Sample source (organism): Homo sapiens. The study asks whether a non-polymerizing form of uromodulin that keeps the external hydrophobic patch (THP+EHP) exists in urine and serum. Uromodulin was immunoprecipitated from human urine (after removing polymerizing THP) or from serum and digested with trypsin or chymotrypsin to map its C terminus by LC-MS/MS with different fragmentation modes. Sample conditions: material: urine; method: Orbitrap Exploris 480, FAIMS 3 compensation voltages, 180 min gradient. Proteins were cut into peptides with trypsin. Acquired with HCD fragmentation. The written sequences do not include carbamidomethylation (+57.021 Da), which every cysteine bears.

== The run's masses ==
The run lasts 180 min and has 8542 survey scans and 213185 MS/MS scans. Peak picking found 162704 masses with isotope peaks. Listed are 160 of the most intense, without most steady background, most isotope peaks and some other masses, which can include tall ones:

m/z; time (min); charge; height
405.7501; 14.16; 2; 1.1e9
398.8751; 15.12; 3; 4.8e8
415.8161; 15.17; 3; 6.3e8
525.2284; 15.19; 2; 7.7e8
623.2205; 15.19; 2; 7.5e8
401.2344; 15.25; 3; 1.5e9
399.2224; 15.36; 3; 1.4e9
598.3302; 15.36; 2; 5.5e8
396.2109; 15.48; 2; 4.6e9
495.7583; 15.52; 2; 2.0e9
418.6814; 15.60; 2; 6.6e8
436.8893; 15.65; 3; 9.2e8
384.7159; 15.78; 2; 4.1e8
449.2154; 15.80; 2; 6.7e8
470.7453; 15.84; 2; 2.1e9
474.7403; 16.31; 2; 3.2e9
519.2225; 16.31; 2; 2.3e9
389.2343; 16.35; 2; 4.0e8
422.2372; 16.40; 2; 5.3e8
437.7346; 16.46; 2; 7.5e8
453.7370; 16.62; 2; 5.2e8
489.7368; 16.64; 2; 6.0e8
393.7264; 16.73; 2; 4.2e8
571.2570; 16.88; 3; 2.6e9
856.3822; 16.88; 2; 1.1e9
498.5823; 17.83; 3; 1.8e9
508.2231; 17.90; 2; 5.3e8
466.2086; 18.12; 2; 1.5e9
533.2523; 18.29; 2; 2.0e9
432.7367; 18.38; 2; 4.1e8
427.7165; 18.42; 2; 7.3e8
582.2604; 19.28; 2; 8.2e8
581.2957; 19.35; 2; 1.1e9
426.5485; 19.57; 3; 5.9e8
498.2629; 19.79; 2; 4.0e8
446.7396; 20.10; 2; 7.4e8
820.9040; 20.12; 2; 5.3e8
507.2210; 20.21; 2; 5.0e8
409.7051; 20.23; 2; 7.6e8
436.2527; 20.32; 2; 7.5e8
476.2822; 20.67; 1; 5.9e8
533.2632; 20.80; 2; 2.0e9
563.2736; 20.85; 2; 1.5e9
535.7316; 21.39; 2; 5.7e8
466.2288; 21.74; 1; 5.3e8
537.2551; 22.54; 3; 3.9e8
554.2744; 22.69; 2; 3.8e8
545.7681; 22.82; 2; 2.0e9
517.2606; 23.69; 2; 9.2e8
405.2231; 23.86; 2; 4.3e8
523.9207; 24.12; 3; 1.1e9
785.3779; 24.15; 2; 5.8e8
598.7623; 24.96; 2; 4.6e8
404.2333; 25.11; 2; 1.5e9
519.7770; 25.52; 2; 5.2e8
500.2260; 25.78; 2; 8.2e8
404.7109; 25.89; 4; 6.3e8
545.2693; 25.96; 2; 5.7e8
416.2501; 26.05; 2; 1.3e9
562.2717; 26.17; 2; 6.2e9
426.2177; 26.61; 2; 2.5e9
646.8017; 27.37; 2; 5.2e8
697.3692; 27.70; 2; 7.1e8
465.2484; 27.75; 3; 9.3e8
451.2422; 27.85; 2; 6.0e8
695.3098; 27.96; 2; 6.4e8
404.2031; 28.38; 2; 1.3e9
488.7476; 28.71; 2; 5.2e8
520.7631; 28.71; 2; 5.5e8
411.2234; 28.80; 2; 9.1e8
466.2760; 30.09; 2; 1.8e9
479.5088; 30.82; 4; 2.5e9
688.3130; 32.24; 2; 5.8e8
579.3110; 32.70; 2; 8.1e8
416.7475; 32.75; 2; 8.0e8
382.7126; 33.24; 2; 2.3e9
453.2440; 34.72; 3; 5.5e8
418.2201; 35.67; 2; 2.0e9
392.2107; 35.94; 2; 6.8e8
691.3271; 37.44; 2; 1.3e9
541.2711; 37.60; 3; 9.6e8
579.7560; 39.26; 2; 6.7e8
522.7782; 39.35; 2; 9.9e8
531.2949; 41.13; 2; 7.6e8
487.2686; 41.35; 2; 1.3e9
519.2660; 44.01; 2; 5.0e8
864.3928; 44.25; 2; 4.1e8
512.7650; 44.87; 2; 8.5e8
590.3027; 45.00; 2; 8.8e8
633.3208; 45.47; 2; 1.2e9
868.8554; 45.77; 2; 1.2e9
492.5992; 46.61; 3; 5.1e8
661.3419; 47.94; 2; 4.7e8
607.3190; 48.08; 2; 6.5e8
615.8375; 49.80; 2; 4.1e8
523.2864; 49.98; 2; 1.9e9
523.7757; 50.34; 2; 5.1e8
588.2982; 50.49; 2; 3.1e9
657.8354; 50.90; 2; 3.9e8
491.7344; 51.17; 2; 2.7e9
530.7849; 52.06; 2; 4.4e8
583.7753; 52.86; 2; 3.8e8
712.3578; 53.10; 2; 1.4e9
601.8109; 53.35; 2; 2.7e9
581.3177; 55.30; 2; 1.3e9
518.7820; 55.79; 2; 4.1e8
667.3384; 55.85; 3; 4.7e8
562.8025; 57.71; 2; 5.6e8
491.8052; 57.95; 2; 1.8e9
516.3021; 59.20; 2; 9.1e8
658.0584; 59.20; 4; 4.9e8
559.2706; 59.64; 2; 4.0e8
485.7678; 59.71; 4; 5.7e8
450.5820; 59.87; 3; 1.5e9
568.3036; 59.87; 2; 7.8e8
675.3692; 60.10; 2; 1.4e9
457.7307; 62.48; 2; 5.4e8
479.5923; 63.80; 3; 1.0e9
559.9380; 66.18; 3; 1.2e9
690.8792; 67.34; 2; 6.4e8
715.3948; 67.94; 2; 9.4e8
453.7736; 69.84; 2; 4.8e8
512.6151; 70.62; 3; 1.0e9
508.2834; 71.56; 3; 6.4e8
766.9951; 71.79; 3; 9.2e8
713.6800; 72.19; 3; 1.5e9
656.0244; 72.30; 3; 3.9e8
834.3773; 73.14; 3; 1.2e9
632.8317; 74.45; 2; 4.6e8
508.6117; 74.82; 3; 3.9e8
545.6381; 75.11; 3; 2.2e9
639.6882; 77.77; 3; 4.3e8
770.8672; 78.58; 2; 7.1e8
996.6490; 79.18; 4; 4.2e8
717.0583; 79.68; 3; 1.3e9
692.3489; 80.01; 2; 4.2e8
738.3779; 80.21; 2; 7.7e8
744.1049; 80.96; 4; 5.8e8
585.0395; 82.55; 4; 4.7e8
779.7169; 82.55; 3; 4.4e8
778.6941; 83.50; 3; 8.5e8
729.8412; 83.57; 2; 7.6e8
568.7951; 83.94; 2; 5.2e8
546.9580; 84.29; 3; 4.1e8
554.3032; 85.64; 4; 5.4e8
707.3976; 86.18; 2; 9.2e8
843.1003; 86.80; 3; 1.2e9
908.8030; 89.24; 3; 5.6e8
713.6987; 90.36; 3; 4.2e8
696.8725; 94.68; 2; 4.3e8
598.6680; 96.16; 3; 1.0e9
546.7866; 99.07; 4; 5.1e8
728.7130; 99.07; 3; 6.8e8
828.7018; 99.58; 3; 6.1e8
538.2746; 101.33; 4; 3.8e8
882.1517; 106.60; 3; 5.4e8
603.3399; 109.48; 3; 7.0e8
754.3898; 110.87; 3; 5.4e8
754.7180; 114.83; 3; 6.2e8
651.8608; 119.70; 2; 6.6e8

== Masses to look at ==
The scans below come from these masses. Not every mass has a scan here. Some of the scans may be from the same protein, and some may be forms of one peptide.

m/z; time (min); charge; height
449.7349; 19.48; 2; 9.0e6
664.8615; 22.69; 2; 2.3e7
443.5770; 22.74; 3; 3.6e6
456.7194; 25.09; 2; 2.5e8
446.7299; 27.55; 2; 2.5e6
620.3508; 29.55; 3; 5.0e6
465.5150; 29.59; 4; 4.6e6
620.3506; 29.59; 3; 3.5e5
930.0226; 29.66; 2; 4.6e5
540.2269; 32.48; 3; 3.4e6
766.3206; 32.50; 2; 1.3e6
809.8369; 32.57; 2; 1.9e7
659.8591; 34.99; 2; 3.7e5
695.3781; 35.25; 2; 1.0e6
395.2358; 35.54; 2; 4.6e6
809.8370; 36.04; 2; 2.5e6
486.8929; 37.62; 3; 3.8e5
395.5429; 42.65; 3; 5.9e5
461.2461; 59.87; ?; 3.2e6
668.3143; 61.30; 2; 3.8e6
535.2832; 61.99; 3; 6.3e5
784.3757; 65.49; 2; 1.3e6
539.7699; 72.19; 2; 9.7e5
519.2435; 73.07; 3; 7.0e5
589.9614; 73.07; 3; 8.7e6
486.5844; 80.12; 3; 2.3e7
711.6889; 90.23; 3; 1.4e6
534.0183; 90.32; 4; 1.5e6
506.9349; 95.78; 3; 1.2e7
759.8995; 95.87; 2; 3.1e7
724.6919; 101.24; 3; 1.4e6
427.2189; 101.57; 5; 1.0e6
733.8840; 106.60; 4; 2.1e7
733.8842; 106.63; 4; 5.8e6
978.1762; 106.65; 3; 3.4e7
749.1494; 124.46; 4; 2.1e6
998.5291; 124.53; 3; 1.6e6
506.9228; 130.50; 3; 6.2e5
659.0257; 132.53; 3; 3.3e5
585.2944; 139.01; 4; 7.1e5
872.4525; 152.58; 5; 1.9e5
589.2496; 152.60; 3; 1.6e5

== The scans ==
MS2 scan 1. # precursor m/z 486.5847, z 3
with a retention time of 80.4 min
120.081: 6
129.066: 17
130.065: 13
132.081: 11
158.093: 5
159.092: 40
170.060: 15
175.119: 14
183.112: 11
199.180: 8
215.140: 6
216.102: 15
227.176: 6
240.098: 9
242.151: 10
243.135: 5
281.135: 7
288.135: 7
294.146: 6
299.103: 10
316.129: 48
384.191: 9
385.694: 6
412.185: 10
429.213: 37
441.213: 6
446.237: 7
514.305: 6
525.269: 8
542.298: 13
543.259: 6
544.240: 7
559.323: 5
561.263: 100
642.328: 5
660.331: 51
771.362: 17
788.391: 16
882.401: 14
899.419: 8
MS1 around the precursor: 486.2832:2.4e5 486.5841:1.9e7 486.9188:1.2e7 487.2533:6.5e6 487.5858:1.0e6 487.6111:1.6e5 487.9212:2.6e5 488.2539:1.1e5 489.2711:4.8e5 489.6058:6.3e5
Interpretation: WELLQQVDT[Dehydrated]STR (30%); alternatively WELLQQVDTST[Dehydrated]R (30%); alternatively WELLQQVDTS[Dehydrated]TR (25%)
Source protein: Keratin, type II cytoskeletal 1 (KRT1, P04264) (or a close relative), a common contaminant
Fragment assignments, assuming the first:
158.093 y_1-NH3+
159.092 W immonium
175.119 y_1+
199.180 internal LL-CO
215.140 internal EL-CO
227.176 internal LL
242.151 internal LQ
243.135 internal EL
281.135 y_5++
288.135 a_2+
316.129 b_2+
385.694 y_7-H2O++
429.213 b_3+
446.237 y_4+
514.305 a_4+
542.298 b_4+
544.240 y_5-NH3+
561.263 y_5+
660.331 y_6+
771.362 y_7-NH3+
788.391 y_7+
899.419 y_8-NH3+

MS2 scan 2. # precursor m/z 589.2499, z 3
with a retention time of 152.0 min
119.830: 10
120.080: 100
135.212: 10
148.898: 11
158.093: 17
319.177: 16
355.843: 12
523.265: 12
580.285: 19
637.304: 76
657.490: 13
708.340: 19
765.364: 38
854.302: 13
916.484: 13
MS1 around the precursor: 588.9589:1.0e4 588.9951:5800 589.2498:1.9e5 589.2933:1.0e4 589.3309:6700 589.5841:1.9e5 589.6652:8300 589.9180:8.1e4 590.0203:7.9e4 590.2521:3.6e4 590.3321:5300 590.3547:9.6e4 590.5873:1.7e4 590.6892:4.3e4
Interpretation: FSSCGGGGGSFGAGGGFGSR (90%)
Source protein: Keratin, type II cytoskeletal 1 (KRT1, P04264) (or a close relative), a common contaminant
Fragment assignments:
120.080 F immonium
158.093 y_1-NH3+
319.177 y_3+
523.265 y_5+
580.285 y_6+
637.304 y_7+
708.340 y_8+
765.364 y_9+
854.302 b_10+

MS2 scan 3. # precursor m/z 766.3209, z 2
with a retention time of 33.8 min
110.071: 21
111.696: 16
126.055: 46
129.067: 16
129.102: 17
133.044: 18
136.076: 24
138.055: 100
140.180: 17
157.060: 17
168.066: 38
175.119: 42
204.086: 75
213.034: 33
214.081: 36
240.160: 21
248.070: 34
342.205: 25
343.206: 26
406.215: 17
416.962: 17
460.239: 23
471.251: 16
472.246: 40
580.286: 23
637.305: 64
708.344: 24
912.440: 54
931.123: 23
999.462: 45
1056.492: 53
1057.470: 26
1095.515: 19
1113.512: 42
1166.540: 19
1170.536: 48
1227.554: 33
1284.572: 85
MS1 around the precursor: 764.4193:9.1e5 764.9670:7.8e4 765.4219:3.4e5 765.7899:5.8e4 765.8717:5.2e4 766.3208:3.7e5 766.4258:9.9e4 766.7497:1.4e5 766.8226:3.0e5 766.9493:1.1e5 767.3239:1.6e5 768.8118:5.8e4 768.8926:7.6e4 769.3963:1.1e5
Against scan 2, this peptide measures about 234.10 Da lighter. The peaks in common include scan 2's y_6+, y_7+ and y_8+.
Interpretation: SCGGGGGSFGAGGGFGSR (99%)
Source protein: Keratin, type II cytoskeletal 1 (KRT1, P04264) (or a close relative), a common contaminant
Fragment assignments:
129.067 internal GA
133.044 C(cam) immonium
175.119 y_1+
248.070 b_2+
580.286 y_6+
637.305 y_7+
708.344 y_8+
912.440 y_10+
999.462 y_11+
1056.492 y_12+
1095.515 y_13-H2O+
1113.512 y_13+
1170.536 y_14+
1227.554 y_15+
1284.572 y_16+

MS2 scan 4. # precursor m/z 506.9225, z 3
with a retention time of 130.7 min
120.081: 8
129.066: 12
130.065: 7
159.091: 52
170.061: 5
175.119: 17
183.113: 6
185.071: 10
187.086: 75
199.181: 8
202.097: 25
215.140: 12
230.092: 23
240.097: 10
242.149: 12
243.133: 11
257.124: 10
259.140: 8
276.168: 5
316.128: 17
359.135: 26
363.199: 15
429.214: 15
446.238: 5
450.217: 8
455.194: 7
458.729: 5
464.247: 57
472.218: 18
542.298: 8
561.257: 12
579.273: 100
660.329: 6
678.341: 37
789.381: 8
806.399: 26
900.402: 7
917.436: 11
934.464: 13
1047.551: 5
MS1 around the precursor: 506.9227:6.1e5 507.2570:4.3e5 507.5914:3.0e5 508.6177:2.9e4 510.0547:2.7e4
Interpretation: [Carbamyl]-WELLQQVDTSTR (80%)
Source protein: Keratin, type II cytoskeletal 1 (KRT1, P04264) (or a close relative), a common contaminant, if the peptide is right
Fragment assignments:
159.091 W immonium
175.119 y_1+
202.097 a_1+
215.140 internal EL-CO
230.092 b_1+
242.149 internal LQ
243.133 internal EL
257.124 internal QQ
259.140 y_2-NH3+
276.168 y_2+
359.135 b_2+
363.199 y_3+
446.238 y_4-H2O+
458.729 y_8-H2O++
464.247 y_4+
472.218 b_3+
561.257 y_5-H2O+
579.273 y_5+
660.329 y_6-H2O+
678.341 y_6+
789.381 y_7-NH3+
806.399 y_7+
917.436 y_8-NH3+
934.464 y_8+
1047.551 y_9+

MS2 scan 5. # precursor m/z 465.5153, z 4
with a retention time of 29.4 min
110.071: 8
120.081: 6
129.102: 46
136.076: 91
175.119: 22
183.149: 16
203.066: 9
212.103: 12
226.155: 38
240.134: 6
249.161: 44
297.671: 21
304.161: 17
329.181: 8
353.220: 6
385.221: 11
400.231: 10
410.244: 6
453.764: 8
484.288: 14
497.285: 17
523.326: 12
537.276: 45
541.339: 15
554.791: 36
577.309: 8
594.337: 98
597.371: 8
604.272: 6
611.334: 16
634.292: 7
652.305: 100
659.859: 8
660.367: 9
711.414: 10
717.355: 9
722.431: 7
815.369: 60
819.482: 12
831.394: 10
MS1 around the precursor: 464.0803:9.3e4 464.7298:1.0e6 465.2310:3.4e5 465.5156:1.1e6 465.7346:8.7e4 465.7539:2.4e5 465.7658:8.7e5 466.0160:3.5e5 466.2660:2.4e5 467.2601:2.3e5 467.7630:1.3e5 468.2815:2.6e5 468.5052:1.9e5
Interpretation: EKIVAPISDSPKPPPQR (99%)
Source protein: 6-phosphogluconolactonase (PGLS, O95336)
Fragment assignments:
175.119 y_1+
240.134 b_2-H2O+
297.671 y_5++
353.220 b_3-H2O+
400.231 y_3+
410.244 y_7++
453.764 y_8++
497.285 y_4+
523.326 b_5-H2O+
541.339 b_5+
554.791 y_10++
577.309 y_5-NH3+
594.337 y_5+
611.334 y_11++
659.859 y_12++
722.431 y_6+
819.482 y_7+

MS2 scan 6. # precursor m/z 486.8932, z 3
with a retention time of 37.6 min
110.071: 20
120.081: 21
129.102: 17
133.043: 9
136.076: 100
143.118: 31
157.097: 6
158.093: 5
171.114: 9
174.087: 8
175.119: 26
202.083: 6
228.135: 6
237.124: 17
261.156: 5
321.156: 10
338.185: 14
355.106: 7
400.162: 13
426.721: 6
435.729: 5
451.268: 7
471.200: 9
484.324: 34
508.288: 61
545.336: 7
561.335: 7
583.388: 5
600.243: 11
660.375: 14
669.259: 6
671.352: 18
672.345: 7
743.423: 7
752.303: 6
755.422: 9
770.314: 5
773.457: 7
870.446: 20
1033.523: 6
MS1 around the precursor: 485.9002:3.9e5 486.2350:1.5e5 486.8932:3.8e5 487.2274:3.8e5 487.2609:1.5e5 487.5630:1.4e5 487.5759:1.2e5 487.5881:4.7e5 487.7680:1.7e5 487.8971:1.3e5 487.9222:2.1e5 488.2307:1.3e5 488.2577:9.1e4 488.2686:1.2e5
Interpretation: FDHAESTYGLYR (99%)
Source protein: 6-phosphogluconolactonase (PGLS, O95336)
Fragment assignments:
110.071 H immonium
120.081 F immonium
136.076 Y immonium
143.118 internal GL-CO
158.093 y_1-NH3+
171.114 internal GL
175.119 y_1+
321.156 y_2-NH3+
338.185 y_2+
400.162 b_3+
451.268 y_3+
471.200 b_4+
508.288 y_4+
600.243 b_5+
669.259 b_6-H2O+
671.352 y_5+
770.314 b_7-H2O+

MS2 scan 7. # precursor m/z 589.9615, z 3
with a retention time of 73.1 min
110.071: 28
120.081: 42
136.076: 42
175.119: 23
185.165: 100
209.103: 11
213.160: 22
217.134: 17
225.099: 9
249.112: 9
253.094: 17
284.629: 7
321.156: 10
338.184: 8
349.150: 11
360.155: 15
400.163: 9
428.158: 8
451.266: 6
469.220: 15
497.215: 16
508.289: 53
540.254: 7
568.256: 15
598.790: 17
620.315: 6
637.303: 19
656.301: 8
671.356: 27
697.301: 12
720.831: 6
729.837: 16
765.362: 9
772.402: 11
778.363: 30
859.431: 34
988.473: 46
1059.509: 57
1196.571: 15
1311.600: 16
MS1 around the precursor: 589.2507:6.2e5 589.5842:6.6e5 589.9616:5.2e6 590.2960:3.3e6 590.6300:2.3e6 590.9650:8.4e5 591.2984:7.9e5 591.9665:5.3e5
Relative to scan 6, this peptide measures about 309.20 Da heavier. Recurring here: scan 6's y_1+, y_2+, y_3+, y_4+ and y_5+.
Interpretation: LVPFDHAESTYGLYR (99%)
Source protein: 6-phosphogluconolactonase (PGLS, O95336)
Fragment assignments:
110.071 H immonium
120.081 F immonium
136.076 Y immonium
175.119 y_1+
185.165 a_2+
209.103 internal HA
213.160 b_2+
225.099 internal DH-CO
253.094 internal DH
321.156 y_2-NH3+
338.184 y_2+
360.155 internal PFD
400.163 internal FDH
451.266 y_3+
497.215 internal PFDH
508.289 y_4+
568.256 internal PFDHA
598.790 y_10++
656.301 y_11++
671.356 y_5+
720.831 y_12-H2O++
729.837 y_12++
772.402 y_6+
778.363 y_13++
859.431 y_7+
988.473 y_8+
1059.509 y_9+
1196.571 y_10+
1311.600 y_11+

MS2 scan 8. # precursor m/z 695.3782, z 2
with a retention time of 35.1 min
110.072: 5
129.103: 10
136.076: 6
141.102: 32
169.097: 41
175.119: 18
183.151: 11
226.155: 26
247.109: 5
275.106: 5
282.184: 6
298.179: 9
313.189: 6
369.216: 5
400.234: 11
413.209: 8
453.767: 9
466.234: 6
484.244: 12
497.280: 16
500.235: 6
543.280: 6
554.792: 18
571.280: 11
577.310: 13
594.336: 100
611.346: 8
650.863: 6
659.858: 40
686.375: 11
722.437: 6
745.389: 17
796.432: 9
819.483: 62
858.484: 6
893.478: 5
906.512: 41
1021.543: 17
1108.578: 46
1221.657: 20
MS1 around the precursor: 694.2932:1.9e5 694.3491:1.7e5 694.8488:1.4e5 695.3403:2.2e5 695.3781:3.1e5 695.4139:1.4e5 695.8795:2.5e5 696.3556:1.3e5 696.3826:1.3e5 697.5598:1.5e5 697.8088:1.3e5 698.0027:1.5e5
Against scan 5, the neutral mass is about 469.29 Da lighter. Shared peaks include scan 5's y_3+, y_4+, y_5+, y_6+, y_7+, y_8++, y_10++ and y_12++.
Interpretation: APISDSPKPPPQR (99%)
Source protein: 6-phosphogluconolactonase (PGLS, O95336)
Fragment assignments:
141.102 a_2+
169.097 b_2+
175.119 y_1+
226.155 internal PK
282.184 b_3+
298.179 internal PIS
313.189 internal SPK
369.216 b_4+
400.234 y_3+
453.767 y_8++
466.234 b_5-H2O+
484.244 b_5+
497.280 y_4+
500.235 internal PISDS
543.280 a_6+
554.792 y_10++
571.280 b_6+
577.310 y_5-NH3+
594.336 y_5+
650.863 y_12-H2O++
659.858 y_12++
686.375 prec-H2O++
722.437 y_6+
796.432 b_8+
819.483 y_7+
893.478 b_9+
906.512 y_8+
1021.543 y_9+
1108.578 y_10+
1221.657 y_11+

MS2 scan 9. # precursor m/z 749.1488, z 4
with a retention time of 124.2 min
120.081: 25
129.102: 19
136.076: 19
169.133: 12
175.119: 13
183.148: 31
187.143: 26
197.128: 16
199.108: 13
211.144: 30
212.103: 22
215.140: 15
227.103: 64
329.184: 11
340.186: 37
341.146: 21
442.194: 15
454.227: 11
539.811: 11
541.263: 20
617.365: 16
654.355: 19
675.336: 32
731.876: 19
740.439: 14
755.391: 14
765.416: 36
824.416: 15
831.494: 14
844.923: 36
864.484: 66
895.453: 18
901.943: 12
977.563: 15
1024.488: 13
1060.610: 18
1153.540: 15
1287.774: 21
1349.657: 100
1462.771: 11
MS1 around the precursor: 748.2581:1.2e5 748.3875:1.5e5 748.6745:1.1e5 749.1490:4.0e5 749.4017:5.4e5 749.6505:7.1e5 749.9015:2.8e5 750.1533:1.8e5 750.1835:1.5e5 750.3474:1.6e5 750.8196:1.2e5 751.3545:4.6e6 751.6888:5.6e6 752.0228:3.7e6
Interpretation: LPIPESQVITINPELPVEEAAEDYAKK (90%)
Source protein: 6-phosphogluconolactonase (PGLS, O95336)
Fragment assignments:
129.102 y_1-H2O+
136.076 Y immonium
169.133 internal PV-CO
183.148 a_2+
187.143 internal IT-CO
197.128 internal PV
199.108 internal PE-CO
211.144 b_2+
212.103 internal NP
215.140 internal IT
227.103 internal PE
329.184 internal TIN
340.186 internal IPE
341.146 internal NPE
442.194 internal PESQ
454.227 internal INPE
541.263 internal PESQV
675.336 y_12++
731.876 y_13++
765.416 b_7+
824.416 y_7+
844.923 y_15++
864.484 b_8+
895.453 y_8+
901.943 y_16++
977.563 b_9+
1024.488 y_9+
1060.610 b_10-H2O+
1153.540 y_10+
1349.657 y_12+

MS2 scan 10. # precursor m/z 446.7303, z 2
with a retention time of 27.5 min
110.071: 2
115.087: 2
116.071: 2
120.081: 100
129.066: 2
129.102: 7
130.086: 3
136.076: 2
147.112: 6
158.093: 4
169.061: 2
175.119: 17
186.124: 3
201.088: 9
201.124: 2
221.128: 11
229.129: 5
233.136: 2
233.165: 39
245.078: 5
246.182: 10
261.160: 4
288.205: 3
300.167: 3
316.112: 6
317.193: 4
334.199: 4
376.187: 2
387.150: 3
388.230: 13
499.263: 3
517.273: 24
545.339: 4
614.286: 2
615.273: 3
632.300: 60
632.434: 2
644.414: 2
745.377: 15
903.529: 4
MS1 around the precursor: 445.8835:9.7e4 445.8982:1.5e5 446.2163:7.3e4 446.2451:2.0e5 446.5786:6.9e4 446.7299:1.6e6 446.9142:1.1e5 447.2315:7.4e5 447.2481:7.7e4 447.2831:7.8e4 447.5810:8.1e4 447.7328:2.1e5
Interpretation: FLDEAAAR (99%)
Source protein: 6-phosphogluconolactonase (PGLS, O95336)
Fragment assignments:
120.081 F immonium
158.093 y_1-NH3+
175.119 y_1+
201.088 internal EA
229.129 y_2-NH3+
233.165 a_2+
245.078 internal DE
261.160 b_2+
300.167 y_3-NH3+
316.112 internal DEA
317.193 y_3+
376.187 b_3+
387.150 internal DEAA
388.230 y_4+
499.263 y_5-H2O+
517.273 y_5+
614.286 y_6-H2O+
615.273 y_6-NH3+
632.300 y_6+
745.377 y_7+

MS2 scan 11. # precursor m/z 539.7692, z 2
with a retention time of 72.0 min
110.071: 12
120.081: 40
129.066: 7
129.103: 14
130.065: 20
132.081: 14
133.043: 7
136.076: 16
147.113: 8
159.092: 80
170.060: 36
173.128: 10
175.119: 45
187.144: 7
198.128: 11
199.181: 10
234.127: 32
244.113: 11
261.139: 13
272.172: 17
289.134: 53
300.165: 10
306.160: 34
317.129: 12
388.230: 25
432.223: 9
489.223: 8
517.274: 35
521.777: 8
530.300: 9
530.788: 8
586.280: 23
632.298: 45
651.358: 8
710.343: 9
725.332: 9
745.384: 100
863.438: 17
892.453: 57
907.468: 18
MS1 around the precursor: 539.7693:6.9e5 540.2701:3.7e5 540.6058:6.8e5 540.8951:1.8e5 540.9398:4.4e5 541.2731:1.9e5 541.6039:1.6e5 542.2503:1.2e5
Relative to scan 10, this peptide measures about 186.08 Da heavier. The peaks in common include that scan's y_1+, y_4+, y_5+, y_6+ and y_7+.
Interpretation: WFLDEAAAR (99%)
Source protein: 6-phosphogluconolactonase (PGLS, O95336)
Fragment assignments:
120.081 F immonium
159.092 W immonium
175.119 y_1+
300.165 y_3-NH3+
306.160 a_2+
388.230 y_4+
517.274 y_5+
632.298 y_6+
745.384 y_7+
892.453 y_8+

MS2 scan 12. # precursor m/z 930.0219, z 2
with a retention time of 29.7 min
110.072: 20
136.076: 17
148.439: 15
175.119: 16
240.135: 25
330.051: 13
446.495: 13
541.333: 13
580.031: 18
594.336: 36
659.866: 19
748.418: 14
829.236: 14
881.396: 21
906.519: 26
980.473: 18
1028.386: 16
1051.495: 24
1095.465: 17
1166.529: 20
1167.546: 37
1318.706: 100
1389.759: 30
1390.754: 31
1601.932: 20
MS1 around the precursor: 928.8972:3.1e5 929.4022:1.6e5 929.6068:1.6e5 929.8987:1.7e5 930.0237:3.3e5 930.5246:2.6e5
Same neutral mass as scan 5, at another charge and at about the same time. The peaks in common include that scan's b_5+, y_1+, y_5+ and y_12++.
Interpretation: EKIVAPISDSPKPPPQR (90%)
Source protein: 6-phosphogluconolactonase (PGLS, O95336)
Fragment assignments:
175.119 y_1+
240.135 b_2-H2O+
541.333 b_5+
594.336 y_5+
659.866 y_12++
906.519 y_8+
1318.706 y_12+
1389.759 y_13+
1390.754 y_13+ isotope
1601.932 y_15+

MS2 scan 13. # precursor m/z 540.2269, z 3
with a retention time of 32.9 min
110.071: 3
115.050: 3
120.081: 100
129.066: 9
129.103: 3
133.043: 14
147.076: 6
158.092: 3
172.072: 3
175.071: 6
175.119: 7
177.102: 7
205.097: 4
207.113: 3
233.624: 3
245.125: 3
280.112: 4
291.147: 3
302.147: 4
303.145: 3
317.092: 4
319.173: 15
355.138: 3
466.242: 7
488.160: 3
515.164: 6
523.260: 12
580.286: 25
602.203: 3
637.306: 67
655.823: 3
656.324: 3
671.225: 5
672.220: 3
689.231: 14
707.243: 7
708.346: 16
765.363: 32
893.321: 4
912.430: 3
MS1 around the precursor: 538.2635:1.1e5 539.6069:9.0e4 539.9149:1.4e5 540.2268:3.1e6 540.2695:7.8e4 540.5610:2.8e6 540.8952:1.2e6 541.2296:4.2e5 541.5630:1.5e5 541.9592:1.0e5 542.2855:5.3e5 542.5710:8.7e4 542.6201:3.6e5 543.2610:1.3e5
Against scan 3, the neutral mass is about 87.03 Da heavier. The two peak together, so the shorter may have broken off the longer in the ion source. Recurring here: scan 3's y_1+, y_6+, y_7+, y_8+ and y_10+.
Interpretation: SSCGGGGGSFGAGGGFGSR (99%)
Source protein: Keratin, type II cytoskeletal 1 (KRT1, P04264) (or a close relative), a common contaminant
Fragment assignments:
115.050 internal GG
120.081 F immonium
129.066 internal GA
133.043 C(cam) immonium
147.076 a_2+
158.092 y_1-NH3+
172.072 internal GGG
175.071 b_2+
175.119 y_1+
177.102 internal FG-CO
205.097 internal FG
233.624 y_4++
245.125 y_2-NH3+
302.147 y_3-NH3+
317.092 b_3-H2O+
319.173 y_3+
466.242 y_4+
488.160 b_6-H2O+
523.260 y_5+
580.286 y_6+
602.203 b_8-H2O+
637.306 y_7+
689.231 b_9-H2O+
707.243 b_9+
708.346 y_8+
765.363 y_9+
893.321 b_11-H2O+
912.430 y_10+

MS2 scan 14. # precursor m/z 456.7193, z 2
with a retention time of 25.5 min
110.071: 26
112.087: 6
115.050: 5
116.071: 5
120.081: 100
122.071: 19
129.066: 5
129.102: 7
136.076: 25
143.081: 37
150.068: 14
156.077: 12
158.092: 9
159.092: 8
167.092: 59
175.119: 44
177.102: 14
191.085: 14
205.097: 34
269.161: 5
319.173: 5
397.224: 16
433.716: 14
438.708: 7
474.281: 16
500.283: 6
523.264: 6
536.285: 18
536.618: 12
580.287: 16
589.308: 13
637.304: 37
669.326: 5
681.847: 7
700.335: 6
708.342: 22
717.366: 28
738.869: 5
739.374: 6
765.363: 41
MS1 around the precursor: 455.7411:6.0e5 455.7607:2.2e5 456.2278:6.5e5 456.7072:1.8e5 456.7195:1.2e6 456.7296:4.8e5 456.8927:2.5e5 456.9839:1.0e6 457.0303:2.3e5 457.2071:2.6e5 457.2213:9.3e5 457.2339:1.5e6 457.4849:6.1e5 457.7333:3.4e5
Compared with scan 3, the neutral mass is about 619.20 Da lighter. Recurring here: scan 3's y_1+, y_6+, y_7+ and y_8+.
Interpretation: FGAGGGFGSR (99%)
Source protein: Keratin, type II cytoskeletal 1 (KRT1, P04264) (or a close relative), a common contaminant
Fragment assignments:
112.087 R-NH3 immonium
115.050 internal GG
120.081 F immonium
129.066 internal GA
158.092 y_1-NH3+
175.119 y_1+
177.102 a_2+
205.097 b_2+
319.173 y_3+
523.264 y_5+
580.287 y_6+
637.304 y_7+
708.342 y_8+
765.363 y_9+

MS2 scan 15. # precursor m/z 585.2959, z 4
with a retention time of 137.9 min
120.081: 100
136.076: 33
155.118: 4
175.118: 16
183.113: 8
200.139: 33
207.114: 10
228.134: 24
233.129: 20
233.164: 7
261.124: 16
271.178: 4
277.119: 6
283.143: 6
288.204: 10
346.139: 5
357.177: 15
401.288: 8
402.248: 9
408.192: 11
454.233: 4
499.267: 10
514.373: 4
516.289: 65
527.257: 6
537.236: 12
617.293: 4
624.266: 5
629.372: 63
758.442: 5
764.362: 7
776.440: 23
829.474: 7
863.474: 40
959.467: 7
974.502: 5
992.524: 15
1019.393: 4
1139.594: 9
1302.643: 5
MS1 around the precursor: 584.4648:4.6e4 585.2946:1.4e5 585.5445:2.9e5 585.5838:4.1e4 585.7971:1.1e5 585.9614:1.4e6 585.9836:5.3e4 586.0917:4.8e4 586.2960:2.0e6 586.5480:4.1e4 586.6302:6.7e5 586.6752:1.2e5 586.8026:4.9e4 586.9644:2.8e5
Interpretation: STRTHNLEPYFESFINNLR (99%)
Source protein: Keratin, type II cytoskeletal 1 (KRT1, P04264) (or a close relative), a common contaminant
Fragment assignments:
120.081 F immonium
136.076 Y immonium
175.118 y_1+
200.139 internal NL-CO
228.134 internal NL
233.129 internal PY-CO
261.124 internal PY
271.178 y_2-NH3+
277.119 internal FE
283.143 b_5-H2O++
288.204 y_2+
357.177 internal NLE
402.248 y_3+
408.192 internal PYF
454.233 internal NLEP
499.267 y_4-NH3+
516.289 y_4+
537.236 internal EPYF
624.266 internal PYFES
629.372 y_5+
776.440 y_6+
863.474 y_7+
974.502 y_8-H2O+
992.524 y_8+
1139.594 y_9+
1302.643 y_10+

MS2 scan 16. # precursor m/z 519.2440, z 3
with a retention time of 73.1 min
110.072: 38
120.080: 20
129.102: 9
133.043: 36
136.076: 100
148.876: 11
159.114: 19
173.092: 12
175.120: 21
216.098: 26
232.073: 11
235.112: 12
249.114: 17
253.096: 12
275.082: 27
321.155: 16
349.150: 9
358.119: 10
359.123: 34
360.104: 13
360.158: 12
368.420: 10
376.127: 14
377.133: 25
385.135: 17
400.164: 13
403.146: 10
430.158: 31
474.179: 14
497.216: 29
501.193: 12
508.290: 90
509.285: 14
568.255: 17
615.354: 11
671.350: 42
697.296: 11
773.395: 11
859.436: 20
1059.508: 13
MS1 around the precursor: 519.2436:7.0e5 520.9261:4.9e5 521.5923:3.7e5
Against scan 6, the neutral mass is about 97.05 Da heavier. The peaks in common include that scan's y_1+, y_4+ and y_5+. Moved by the same mass: scan 6's b_3+ to 497.216 (b_4+ here), b_4+ to 568.255 (b_5+ here), b_5+ to 697.296 (b_6+ here).
Interpretation: PFDHAESTYGLYR (99%)
Source protein: 6-phosphogluconolactonase (PGLS, O95336)
Fragment assignments:
110.072 H immonium
120.080 F immonium
136.076 Y immonium
175.120 y_1+
249.114 b_4++
253.096 internal DH
321.155 y_2-NH3+
349.150 b_6++
360.158 b_3+
400.164 internal FDH
497.216 b_4+
508.290 y_4+
568.255 b_5+
671.350 y_5+
697.296 b_6+
859.436 y_7+
1059.508 y_9+

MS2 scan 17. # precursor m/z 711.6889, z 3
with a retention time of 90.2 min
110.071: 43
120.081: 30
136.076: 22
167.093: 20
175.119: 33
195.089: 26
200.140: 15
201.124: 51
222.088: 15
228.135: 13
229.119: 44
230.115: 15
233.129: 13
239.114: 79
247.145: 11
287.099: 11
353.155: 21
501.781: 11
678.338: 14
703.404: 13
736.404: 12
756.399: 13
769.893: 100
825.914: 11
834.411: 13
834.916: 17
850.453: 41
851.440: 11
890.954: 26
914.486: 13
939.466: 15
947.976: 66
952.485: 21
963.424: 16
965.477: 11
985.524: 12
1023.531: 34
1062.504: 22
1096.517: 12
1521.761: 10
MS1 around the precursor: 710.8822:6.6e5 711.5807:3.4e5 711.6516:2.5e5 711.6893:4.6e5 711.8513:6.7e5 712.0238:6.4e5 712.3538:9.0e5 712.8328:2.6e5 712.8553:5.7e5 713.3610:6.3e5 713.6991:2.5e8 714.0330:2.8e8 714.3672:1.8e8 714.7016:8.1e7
Interpretation: THNLEPYFESFINN[Ammonia-loss]LRR (20%); alternatively THNLEPYFESFIN[Ammonia-loss]NLRR (20%)
Source protein: Keratin, type II cytoskeletal 1 (KRT1, P04264) (or a close relative), a common contaminant, if the peptide is right
Fragment assignments, assuming the first:
110.071 H immonium
120.081 F immonium
136.076 Y immonium
175.119 y_1+
200.140 internal NL-CO
228.135 internal NL
239.114 b_2+
353.155 b_3+
501.781 y_8++
769.893 y_12++
834.411 y_13++
834.916 y_13++ isotope
890.954 y_14++
939.466 y_15-NH3++
947.976 y_15++
985.524 y_8-NH3+
1521.761 y_12-NH3+

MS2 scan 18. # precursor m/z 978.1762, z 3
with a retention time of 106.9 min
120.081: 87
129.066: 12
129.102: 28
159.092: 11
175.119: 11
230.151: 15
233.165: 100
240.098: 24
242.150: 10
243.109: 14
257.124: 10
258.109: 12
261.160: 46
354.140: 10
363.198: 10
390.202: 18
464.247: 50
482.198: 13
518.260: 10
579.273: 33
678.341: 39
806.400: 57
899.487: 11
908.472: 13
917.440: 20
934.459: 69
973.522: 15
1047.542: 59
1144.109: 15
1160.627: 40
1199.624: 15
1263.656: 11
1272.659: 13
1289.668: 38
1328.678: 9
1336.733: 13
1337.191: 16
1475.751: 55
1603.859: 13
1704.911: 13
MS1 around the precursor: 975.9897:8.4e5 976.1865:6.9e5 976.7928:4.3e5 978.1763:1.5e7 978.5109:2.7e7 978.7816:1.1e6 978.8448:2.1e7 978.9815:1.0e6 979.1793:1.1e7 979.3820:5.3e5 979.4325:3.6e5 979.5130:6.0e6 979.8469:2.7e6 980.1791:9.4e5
Interpretation: FLEQQNQVLQTKWELLQQVDTSTR (99%)
Source protein: Keratin, type II cytoskeletal 1 (KRT1, P04264) (or a close relative), a common contaminant
Fragment assignments:
120.081 F immonium
159.092 W immonium
175.119 y_1+
230.151 internal TK
233.165 a_2+
240.098 internal EQ-H2O
242.150 internal LQ
243.109 internal QN
257.124 internal QQ
258.109 internal EQ
261.160 b_2+
363.198 y_3+
390.202 b_3+
464.247 y_4+
518.260 b_4+
579.273 y_5+
678.341 y_6+
806.400 y_7+
908.472 y_15-NH3++
917.440 y_8-NH3+
934.459 y_8+
973.522 y_16++
1047.542 y_9+
1144.109 y_19++
1160.627 y_10+
1199.624 y_20-NH3++
1263.656 y_21-NH3++
1289.668 y_11+
1475.751 y_12+

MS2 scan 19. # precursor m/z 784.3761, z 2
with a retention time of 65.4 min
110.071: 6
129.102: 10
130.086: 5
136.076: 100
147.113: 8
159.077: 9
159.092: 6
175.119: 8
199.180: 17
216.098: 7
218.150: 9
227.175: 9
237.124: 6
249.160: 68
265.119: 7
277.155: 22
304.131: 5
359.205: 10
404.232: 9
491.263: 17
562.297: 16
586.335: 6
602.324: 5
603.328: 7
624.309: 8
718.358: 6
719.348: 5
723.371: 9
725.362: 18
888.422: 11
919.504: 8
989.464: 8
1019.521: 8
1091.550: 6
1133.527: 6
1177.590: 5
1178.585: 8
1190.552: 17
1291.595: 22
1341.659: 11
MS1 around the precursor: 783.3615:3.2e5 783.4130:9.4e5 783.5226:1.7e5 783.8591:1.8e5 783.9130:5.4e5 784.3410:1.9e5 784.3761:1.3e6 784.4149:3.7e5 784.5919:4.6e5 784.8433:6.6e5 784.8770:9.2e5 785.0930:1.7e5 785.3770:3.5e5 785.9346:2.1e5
Interpretation: IYASGSTYYASWAK (99%)
Fragment assignments:
129.102 y_1-H2O+
130.086 y_1-NH3+
136.076 Y immonium
147.113 y_1+
159.077 internal AS
159.092 W immonium
216.098 internal ASG
218.150 y_2+
237.124 internal TY-CO
249.160 a_2+
265.119 internal TY
277.155 b_2+
404.232 y_3+
491.263 y_4+
562.297 y_5+
725.362 y_6+
888.422 y_7+
989.464 y_8+
1133.527 y_10+
1291.595 y_12+

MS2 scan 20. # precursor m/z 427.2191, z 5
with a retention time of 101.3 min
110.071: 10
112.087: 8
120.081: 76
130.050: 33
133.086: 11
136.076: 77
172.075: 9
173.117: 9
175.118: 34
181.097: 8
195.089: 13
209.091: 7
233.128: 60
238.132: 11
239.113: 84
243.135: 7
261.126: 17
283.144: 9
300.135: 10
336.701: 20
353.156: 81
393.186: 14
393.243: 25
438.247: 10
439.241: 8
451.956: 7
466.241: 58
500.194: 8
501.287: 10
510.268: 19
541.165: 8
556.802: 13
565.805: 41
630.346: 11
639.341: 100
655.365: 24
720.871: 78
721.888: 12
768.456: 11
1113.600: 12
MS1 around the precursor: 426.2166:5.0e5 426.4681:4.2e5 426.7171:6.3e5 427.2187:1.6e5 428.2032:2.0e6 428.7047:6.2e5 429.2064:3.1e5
Interpretation: THNLEPYFES[Dehydrated]FINNLRR (85%)
Source protein: Keratin, type II cytoskeletal 1 (KRT1, P04264) (or a close relative), a common contaminant
Fragment assignments:
110.071 H immonium
112.087 R-NH3 immonium
120.081 F immonium
136.076 Y immonium
175.118 y_1+
239.113 b_2+
243.135 internal LE
336.701 y_5++
353.156 b_3+
393.243 y_6++
438.247 a_4+
466.241 b_4+
501.287 y_8++
556.802 y_9-H2O++
565.805 y_9++
639.341 y_10++
655.365 y_5-NH3+
720.871 y_11++
768.456 y_6-NH3+

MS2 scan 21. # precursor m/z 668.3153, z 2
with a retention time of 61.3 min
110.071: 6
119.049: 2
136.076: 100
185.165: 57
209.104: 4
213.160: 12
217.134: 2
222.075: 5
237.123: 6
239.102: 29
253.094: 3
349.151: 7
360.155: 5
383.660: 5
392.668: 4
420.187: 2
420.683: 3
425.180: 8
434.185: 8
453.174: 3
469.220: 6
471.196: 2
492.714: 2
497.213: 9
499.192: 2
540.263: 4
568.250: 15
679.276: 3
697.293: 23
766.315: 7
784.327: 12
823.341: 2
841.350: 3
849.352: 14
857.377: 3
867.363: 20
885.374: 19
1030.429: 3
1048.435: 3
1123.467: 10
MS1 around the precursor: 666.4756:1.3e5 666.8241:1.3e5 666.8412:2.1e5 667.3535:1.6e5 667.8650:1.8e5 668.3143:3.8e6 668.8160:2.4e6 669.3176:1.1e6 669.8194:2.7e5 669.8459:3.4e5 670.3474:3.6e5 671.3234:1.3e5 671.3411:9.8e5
Interpretation: none found

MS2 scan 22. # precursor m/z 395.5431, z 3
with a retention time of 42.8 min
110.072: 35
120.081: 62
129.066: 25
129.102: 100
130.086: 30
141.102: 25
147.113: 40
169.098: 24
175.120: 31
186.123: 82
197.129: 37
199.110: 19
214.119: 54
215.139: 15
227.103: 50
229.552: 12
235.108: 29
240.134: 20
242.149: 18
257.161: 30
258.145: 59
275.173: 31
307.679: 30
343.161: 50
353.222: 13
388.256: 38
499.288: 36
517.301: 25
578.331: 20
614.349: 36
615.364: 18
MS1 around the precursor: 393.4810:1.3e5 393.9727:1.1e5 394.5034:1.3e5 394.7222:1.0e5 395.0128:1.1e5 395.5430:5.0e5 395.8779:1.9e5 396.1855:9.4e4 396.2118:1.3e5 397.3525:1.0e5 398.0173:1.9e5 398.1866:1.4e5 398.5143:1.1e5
Interpretation: NVELDPEIQK (50%); alternatively NVEIDPEIQK (50%)
Source protein: Keratin, type II cytoskeletal 1 (KRT1, P04264) (or a close relative), a common contaminant
Fragment assignments, assuming the first:
129.102 y_1-H2O+
130.086 y_1-NH3+
147.113 y_1+
186.123 a_2+
199.110 internal PE-CO
214.119 b_2+
227.103 internal PE
242.149 internal IQ
257.161 y_2-H2O+
258.145 y_2-NH3+
275.173 y_2+
307.679 y_5++
343.161 b_3+
388.256 y_3+
499.288 y_4-H2O+
517.301 y_4+
614.349 y_5+

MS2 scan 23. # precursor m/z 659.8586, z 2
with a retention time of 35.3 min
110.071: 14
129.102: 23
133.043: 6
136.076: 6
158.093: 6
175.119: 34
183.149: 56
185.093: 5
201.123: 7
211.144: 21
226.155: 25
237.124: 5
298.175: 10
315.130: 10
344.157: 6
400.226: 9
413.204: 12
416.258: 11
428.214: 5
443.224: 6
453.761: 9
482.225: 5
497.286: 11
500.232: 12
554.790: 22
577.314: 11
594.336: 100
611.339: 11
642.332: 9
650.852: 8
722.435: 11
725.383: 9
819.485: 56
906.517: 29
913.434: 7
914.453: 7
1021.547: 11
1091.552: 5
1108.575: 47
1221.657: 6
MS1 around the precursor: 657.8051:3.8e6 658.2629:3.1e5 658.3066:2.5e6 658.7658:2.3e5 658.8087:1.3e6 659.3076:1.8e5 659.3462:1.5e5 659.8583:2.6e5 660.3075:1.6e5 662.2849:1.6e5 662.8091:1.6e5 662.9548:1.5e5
Relative to scan 8, this peptide measures about 71.04 Da lighter. The peaks in common include scan 8's y_6+, y_7+, y_8+, y_8++, y_9+, y_10+, y_10++ and y_11+. Moved by the same mass: that scan's b_3+ to 211.144 (b_2+ here), b_4+ to 298.175 (b_3+ here), b_5+ to 413.204 (b_4+ here), b_6+ to 500.232 (b_5+ here), b_8+ to 725.383 (b_7+ here).
Interpretation: PISDSPKPPPQR (99%)
Source protein: 6-phosphogluconolactonase (PGLS, O95336)
Fragment assignments:
158.093 y_1-NH3+
175.119 y_1+
183.149 a_2+
185.093 internal SP
201.123 internal IS
211.144 b_2+
226.155 internal PK
298.175 b_3+
400.226 y_3+
413.204 b_4+
428.214 internal DSPK
453.761 y_8++
482.225 b_5-H2O+
497.286 y_4+
500.232 b_5+
554.790 y_10++
577.314 y_5-NH3+
594.336 y_5+
611.339 y_11++
650.852 prec-H2O++
722.435 y_6+
725.383 b_7+
819.485 y_7+
906.517 y_8+
1021.547 y_9+
1091.552 y_10-NH3+
1108.575 y_10+
1221.657 y_11+

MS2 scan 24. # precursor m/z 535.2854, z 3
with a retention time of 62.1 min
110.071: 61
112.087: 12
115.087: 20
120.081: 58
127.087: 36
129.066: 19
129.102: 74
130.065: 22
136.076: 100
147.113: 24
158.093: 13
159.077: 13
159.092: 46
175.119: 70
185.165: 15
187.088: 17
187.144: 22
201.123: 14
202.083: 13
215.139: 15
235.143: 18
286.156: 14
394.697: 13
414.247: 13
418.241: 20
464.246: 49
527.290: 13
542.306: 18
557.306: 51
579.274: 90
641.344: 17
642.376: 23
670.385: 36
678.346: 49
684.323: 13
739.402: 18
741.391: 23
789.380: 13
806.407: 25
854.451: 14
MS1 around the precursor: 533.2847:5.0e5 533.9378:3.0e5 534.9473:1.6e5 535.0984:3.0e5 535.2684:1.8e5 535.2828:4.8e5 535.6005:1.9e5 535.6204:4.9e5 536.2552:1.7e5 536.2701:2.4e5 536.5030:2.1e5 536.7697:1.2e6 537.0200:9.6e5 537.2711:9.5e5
Compared with scan 18, this peptide measures about 1328.67 Da lighter. Recurring here: that scan's y_1+, y_4+, y_5+, y_6+ and y_7+.
Interpretation: KWELLQQVDTSTR (99%)
Source protein: Keratin, type II cytoskeletal 1 (KRT1, P04264) (or a close relative), a common contaminant
Fragment assignments:
112.087 R-NH3 immonium
158.093 b_2++
159.092 W immonium
175.119 y_1+
394.697 y_7-H2O++
464.246 y_4+
557.306 b_4+
579.274 y_5+
670.385 b_5+
678.346 y_6+
789.380 y_7-NH3+
806.407 y_7+

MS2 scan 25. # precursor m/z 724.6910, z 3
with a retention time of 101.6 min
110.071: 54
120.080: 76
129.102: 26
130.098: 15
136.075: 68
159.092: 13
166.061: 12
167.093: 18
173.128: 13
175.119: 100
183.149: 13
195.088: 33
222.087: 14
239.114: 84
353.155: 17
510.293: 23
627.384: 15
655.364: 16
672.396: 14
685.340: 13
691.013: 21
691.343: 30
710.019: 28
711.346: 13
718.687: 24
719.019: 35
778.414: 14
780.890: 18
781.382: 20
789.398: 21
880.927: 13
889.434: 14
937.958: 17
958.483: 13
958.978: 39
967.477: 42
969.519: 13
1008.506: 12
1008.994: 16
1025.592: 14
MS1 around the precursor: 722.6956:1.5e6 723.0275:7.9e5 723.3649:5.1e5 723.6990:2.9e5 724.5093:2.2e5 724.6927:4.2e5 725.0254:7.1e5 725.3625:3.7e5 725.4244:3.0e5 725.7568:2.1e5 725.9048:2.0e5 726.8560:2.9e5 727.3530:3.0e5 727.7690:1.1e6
Interpretation: THNLEPYFESFINNLRR with a sodium ion in place of a proton (+21.982 Da) (unlocalised) (40%)
Source protein: Keratin, type II cytoskeletal 1 (KRT1, P04264) (or a close relative), a common contaminant, if the peptide is right
Fragment assignments:
110.071 H immonium
120.080 F immonium
136.075 Y immonium
175.119 y_1+
239.114 b_2+
353.155 b_3+
510.293 y_8++
655.364 y_5-NH3+
672.396 y_5+
718.687 prec-H2O+++
719.019 prec-NH3+++
780.890 y_12-NH3++
789.398 y_12++
958.483 y_15-H2O++
958.978 y_15-NH3++
967.477 y_15++

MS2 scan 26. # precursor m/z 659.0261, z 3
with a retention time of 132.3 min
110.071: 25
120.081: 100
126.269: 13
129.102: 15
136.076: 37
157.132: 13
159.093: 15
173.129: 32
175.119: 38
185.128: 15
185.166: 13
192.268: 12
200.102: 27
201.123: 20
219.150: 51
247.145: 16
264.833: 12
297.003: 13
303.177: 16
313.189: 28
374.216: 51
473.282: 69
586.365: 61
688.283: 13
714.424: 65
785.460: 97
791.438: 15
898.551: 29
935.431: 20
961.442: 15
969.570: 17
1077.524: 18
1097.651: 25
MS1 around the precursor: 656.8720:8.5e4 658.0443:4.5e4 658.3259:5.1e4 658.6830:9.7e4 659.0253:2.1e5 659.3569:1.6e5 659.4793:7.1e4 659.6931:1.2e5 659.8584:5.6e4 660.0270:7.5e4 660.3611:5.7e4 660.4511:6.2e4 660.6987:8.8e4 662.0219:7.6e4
Interpretation: VFSSSQELGAALAQLVAQR (99%)
Source protein: 6-phosphogluconolactonase (PGLS, O95336)
Fragment assignments:
120.081 F immonium
157.132 internal AL-CO
175.119 y_1+
185.128 internal AL
200.102 internal AQ
219.150 a_2+
247.145 b_2+
303.177 y_2+
313.189 internal LAQ
374.216 y_3+
473.282 y_4+
586.365 y_5+
714.424 y_6+
785.460 y_7+
898.551 y_8+
935.431 b_9+
969.570 y_9+
1077.524 b_11+
1097.651 y_11+

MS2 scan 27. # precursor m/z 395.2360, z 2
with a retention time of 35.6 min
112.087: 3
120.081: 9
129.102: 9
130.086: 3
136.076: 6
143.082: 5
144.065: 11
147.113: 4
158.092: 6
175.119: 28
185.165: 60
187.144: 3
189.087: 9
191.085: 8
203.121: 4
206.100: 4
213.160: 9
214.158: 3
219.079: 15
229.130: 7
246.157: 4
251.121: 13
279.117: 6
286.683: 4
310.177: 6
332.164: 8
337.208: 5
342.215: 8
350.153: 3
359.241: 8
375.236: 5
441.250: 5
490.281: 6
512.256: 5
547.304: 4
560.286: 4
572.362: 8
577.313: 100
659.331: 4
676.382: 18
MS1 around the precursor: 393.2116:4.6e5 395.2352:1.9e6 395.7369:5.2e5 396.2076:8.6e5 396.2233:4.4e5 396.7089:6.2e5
Interpretation: LVSMLAR (99%)
Source protein: 6-phosphogluconolactonase (PGLS, O95336)
Fragment assignments:
112.087 R-NH3 immonium
158.092 y_1-NH3+
175.119 y_1+
185.165 a_2+
191.085 internal SM-CO
213.160 b_2+
219.079 internal SM
229.130 y_2-NH3+
246.157 y_2+
332.164 internal SML
342.215 y_3-NH3+
359.241 y_3+
490.281 y_4+
560.286 y_5-NH3+
577.313 y_5+
676.382 y_6+

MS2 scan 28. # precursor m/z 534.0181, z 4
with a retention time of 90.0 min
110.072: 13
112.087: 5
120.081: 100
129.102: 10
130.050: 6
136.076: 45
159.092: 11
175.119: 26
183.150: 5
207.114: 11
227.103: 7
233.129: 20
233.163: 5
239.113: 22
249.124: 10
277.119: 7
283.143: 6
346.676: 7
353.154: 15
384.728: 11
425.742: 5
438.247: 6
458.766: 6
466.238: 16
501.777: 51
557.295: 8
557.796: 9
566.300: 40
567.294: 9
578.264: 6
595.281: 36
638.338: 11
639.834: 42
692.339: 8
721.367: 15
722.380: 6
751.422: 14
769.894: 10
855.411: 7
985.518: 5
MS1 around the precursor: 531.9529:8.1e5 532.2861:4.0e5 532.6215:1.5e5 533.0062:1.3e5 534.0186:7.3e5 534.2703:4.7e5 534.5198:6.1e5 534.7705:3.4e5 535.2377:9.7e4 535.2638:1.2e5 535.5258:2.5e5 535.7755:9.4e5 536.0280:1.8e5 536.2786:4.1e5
Interpretation: THNLEPYFESFIN[Ammonia-loss]NLRR (35%); alternatively THNLEPYFESFINN[Ammonia-loss]LRR (35%)
Source protein: Keratin, type II cytoskeletal 1 (KRT1, P04264) (or a close relative), a common contaminant, if the peptide is right
Fragment assignments, assuming the first:
110.072 H immonium
112.087 R-NH3 immonium
120.081 F immonium
136.076 Y immonium
175.119 y_1+
227.103 internal EP
239.113 b_2+
249.124 internal FE-CO
277.119 internal FE
346.676 b_6++
353.154 b_3+
384.728 y_6++
438.247 a_4+
466.238 b_4+
501.777 y_8++
557.295 y_9-H2O++
557.796 y_9-NH3++
566.300 y_9++
578.264 b_5-NH3+
595.281 b_5+
638.338 y_5-NH3+
639.834 y_10++
692.339 b_6+
721.367 y_11++
751.422 y_6-NH3+
769.894 y_12++
855.411 b_7+
985.518 y_8-NH3+

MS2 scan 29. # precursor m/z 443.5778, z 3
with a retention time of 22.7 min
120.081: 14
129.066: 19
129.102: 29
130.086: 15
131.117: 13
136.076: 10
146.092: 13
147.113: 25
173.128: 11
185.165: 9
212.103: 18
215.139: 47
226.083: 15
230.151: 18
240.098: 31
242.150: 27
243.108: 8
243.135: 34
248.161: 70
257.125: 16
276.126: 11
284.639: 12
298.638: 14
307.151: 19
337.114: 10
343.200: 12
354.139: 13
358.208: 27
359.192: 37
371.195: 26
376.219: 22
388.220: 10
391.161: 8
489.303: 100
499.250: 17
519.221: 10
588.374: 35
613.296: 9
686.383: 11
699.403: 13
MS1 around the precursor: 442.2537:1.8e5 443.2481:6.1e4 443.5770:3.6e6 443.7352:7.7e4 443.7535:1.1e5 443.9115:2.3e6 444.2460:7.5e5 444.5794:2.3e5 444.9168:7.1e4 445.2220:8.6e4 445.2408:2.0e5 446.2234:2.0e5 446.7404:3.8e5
Interpretation: LEQQNQVLQTK (99%)
Source protein: Keratin, type II cytoskeletal 1 (KRT1, P04264) (or a close relative), a common contaminant
Fragment assignments:
129.102 y_1-H2O+
130.086 y_1-NH3+
147.113 y_1+
215.139 a_2+
230.151 y_2-H2O+
242.150 internal LQ
243.108 internal QN
243.135 b_2+
248.161 y_2+
257.125 internal QQ
343.200 a_3+
358.208 y_3-H2O+
359.192 y_3-NH3+
371.195 b_3+
376.219 y_3+
489.303 y_4+
499.250 b_4+
588.374 y_5+
613.296 b_5+
699.403 y_6-NH3+

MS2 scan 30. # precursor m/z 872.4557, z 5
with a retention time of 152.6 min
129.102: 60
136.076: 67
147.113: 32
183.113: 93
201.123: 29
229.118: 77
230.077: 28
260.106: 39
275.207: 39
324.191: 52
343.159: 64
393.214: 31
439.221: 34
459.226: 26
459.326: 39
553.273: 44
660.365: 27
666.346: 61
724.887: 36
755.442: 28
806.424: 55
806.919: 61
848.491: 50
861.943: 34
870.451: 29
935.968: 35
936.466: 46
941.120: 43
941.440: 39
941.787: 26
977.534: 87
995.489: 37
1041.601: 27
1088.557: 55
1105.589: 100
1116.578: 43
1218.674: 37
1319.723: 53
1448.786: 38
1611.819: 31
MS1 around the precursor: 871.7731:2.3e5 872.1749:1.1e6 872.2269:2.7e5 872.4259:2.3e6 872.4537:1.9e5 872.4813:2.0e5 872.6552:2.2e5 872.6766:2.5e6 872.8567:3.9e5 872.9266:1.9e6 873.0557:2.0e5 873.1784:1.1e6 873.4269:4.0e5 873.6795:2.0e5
Interpretation: LRQAFQGDSIPVFDLLILGVGPDGHTCSLFPDHPLLQER (60%)
Source protein: 6-phosphogluconolactonase (PGLS, O95336), if the peptide is right
Fragment assignments:
755.442 y_6+
1116.578 b_10+
1611.819 y_13+

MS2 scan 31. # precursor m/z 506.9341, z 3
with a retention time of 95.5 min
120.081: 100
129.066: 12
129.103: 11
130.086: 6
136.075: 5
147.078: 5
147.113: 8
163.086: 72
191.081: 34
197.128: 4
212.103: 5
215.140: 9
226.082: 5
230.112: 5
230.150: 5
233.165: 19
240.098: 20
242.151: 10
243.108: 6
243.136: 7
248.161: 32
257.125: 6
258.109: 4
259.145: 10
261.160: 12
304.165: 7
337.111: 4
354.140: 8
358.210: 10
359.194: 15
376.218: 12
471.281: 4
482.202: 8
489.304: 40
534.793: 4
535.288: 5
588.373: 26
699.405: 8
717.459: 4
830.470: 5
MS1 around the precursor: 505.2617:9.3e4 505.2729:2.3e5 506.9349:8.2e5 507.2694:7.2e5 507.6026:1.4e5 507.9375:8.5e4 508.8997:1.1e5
Compared with scan 29, the neutral mass is about 190.07 Da heavier. Shared peaks include scan 29's y_1+, y_2+, y_3+, y_4+ and y_5+.
Interpretation: [Carbamyl]-FLEQQNQVLQTK (85%)
Source protein: Keratin, type II cytoskeletal 1 (KRT1, P04264) (or a close relative), a common contaminant
Fragment assignments:
120.081 F immonium
129.103 y_1-H2O+
130.086 y_1-NH3+
147.113 y_1+
163.086 a_1+
191.081 b_1+
212.103 internal QT-H2O
215.140 internal LE-CO
230.112 internal QT
230.150 y_2-H2O+
240.098 internal EQ-H2O
242.151 internal LQ
243.108 internal QN
243.136 internal LE
248.161 y_2+
257.125 internal QQ
258.109 internal EQ
304.165 b_2+
358.210 y_3-H2O+
359.194 y_3-NH3+
376.218 y_3+
489.304 y_4+
534.793 y_9-H2O++
535.288 y_9-NH3++
588.373 y_5+
699.405 y_6-NH3+
830.470 y_7+

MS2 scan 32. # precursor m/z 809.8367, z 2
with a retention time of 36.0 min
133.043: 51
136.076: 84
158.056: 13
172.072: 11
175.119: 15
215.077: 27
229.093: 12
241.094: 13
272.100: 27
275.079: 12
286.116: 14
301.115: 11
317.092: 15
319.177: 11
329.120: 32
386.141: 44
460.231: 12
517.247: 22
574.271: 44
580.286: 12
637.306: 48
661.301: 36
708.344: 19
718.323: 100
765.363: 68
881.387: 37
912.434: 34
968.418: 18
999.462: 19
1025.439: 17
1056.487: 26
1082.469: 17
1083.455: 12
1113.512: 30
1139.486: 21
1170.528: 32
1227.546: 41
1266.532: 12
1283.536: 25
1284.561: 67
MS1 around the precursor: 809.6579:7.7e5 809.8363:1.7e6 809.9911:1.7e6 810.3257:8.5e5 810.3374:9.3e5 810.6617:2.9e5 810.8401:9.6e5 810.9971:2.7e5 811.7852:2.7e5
The same neutral mass as scan 13, at another charge, but 3 min later. Shared peaks include that scan's y_1+, y_3+, y_6+, y_7+, y_8+, y_9+ and y_10+.
Interpretation: SSCGGGGGSFGAGGGFGSR (99%)
Source protein: Keratin, type II cytoskeletal 1 (KRT1, P04264) (or a close relative), a common contaminant
Fragment assignments:
133.043 C(cam) immonium
172.072 internal GGG
175.119 y_1+
229.093 internal GGGG
275.079 internal CGG
317.092 b_3-H2O+
319.177 y_3+
580.286 y_6+
637.306 y_7+
708.344 y_8+
765.363 y_9+
912.434 y_10+
999.462 y_11+
1056.487 y_12+
1113.512 y_13+
1170.528 y_14+
1227.546 y_15+
1284.561 y_16+

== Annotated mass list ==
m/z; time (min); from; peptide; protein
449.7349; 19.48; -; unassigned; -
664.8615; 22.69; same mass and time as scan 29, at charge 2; LEQQNQVLQTK; KRT1 (or a close relative), a contaminant
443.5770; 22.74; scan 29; LEQQNQVLQTK; KRT1 (or a close relative), a contaminant
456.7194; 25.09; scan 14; FGAGGGFGSR; KRT1 (or a close relative), a contaminant
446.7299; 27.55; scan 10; FLDEAAAR; PGLS
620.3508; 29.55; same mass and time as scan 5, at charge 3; EKIVAPISDSPKPPPQR; PGLS
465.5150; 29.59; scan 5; EKIVAPISDSPKPPPQR; PGLS
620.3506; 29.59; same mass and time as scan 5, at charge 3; EKIVAPISDSPKPPPQR; PGLS
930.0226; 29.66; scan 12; EKIVAPISDSPKPPPQR; PGLS
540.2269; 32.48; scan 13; SSCGGGGGSFGAGGGFGSR; KRT1 (or a close relative), a contaminant
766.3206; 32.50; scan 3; SCGGGGGSFGAGGGFGSR; KRT1 (or a close relative), a contaminant
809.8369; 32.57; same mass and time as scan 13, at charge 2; SSCGGGGGSFGAGGGFGSR; KRT1 (or a close relative), a contaminant
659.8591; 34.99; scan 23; PISDSPKPPPQR; PGLS
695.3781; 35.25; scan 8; APISDSPKPPPQR; PGLS
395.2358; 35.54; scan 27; LVSMLAR; PGLS
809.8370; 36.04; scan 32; SSCGGGGGSFGAGGGFGSR; KRT1 (or a close relative), a contaminant
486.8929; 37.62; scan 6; FDHAESTYGLYR; PGLS
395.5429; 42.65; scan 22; NVELDPEIQK (I or L uncertain); KRT1 (or a close relative), a contaminant
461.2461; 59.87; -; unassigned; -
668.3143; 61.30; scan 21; unassigned; -
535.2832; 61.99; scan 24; KWELLQQVDTSTR; KRT1 (or a close relative), a contaminant
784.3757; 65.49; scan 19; IYASGSTYYASWAK; -
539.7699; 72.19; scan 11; WFLDEAAAR; PGLS
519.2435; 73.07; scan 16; PFDHAESTYGLYR; PGLS
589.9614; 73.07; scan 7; LVPFDHAESTYGLYR; PGLS
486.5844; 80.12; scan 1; WELLQQVDT[Dehydrated]STR (site uncertain); KRT1 (or a close relative), a contaminant
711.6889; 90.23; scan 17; THNLEPYFESFINN[Ammonia-loss]LRR (only a guess); KRT1 (or a close relative), a contaminant, if the peptide is right
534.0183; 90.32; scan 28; THNLEPYFESFIN[Ammonia-loss]NLRR (only a guess); KRT1 (or a close relative), a contaminant, if the peptide is right
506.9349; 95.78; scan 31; [Carbamyl]-FLEQQNQVLQTK; KRT1 (or a close relative), a contaminant
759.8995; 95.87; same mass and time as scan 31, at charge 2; [Carbamyl]-FLEQQNQVLQTK; KRT1 (or a close relative), a contaminant
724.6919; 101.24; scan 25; THNLEPYFESFINNLRR + a sodium ion in place of a proton (+21.982 Da) (site open) (only a guess); KRT1 (or a close relative), a contaminant, if the peptide is right
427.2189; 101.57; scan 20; THNLEPYFES[Dehydrated]FINNLRR; KRT1 (or a close relative), a contaminant
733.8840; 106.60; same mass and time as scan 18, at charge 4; FLEQQNQVLQTKWELLQQVDTSTR; KRT1 (or a close relative), a contaminant
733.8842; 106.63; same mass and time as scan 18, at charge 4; FLEQQNQVLQTKWELLQQVDTSTR; KRT1 (or a close relative), a contaminant
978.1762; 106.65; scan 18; FLEQQNQVLQTKWELLQQVDTSTR; KRT1 (or a close relative), a contaminant
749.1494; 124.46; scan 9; LPIPESQVITINPELPVEEAAEDYAKK; PGLS
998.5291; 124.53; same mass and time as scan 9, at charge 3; LPIPESQVITINPELPVEEAAEDYAKK; PGLS
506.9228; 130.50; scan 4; [Carbamyl]-WELLQQVDTSTR (uncertain); KRT1 (or a close relative), a contaminant, if the peptide is right
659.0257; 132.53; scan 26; VFSSSQELGAALAQLVAQR; PGLS
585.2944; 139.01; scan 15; STRTHNLEPYFESFINNLR; KRT1 (or a close relative), a contaminant
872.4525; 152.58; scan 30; LRQAFQGDSIPVFDLLILGVGPDGHTCSLFPDHPLLQER (uncertain); PGLS, if the peptide is right
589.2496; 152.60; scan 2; FSSCGGGGGSFGAGGGFGSR; KRT1 (or a close relative), a contaminant

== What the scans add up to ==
- Scans 1, 2, 3, 13, 14, 15, 18, 20, 22, 24, 29, 31 and 32: 12 peptides of Keratin, type II cytoskeletal 1 (KRT1, P04264), a common contaminant. These scans cover residues 46-65, 166-175 and 200-240 of its 644 residues. 3 of the peptides could also come from a close relative. Scans 4, 17, 25 and 28 may belong here too.
- Scans 5, 6, 7, 8, 9, 10, 11, 12, 16, 23, 26 and 27: 11 peptides of 6-phosphogluconolactonase (PGLS, O95336). These scans cover residues 11-29, 50-56, 82-96, 103-129, 169-185 and 238-246 of its 258 residues. Scan 30 may belong here too.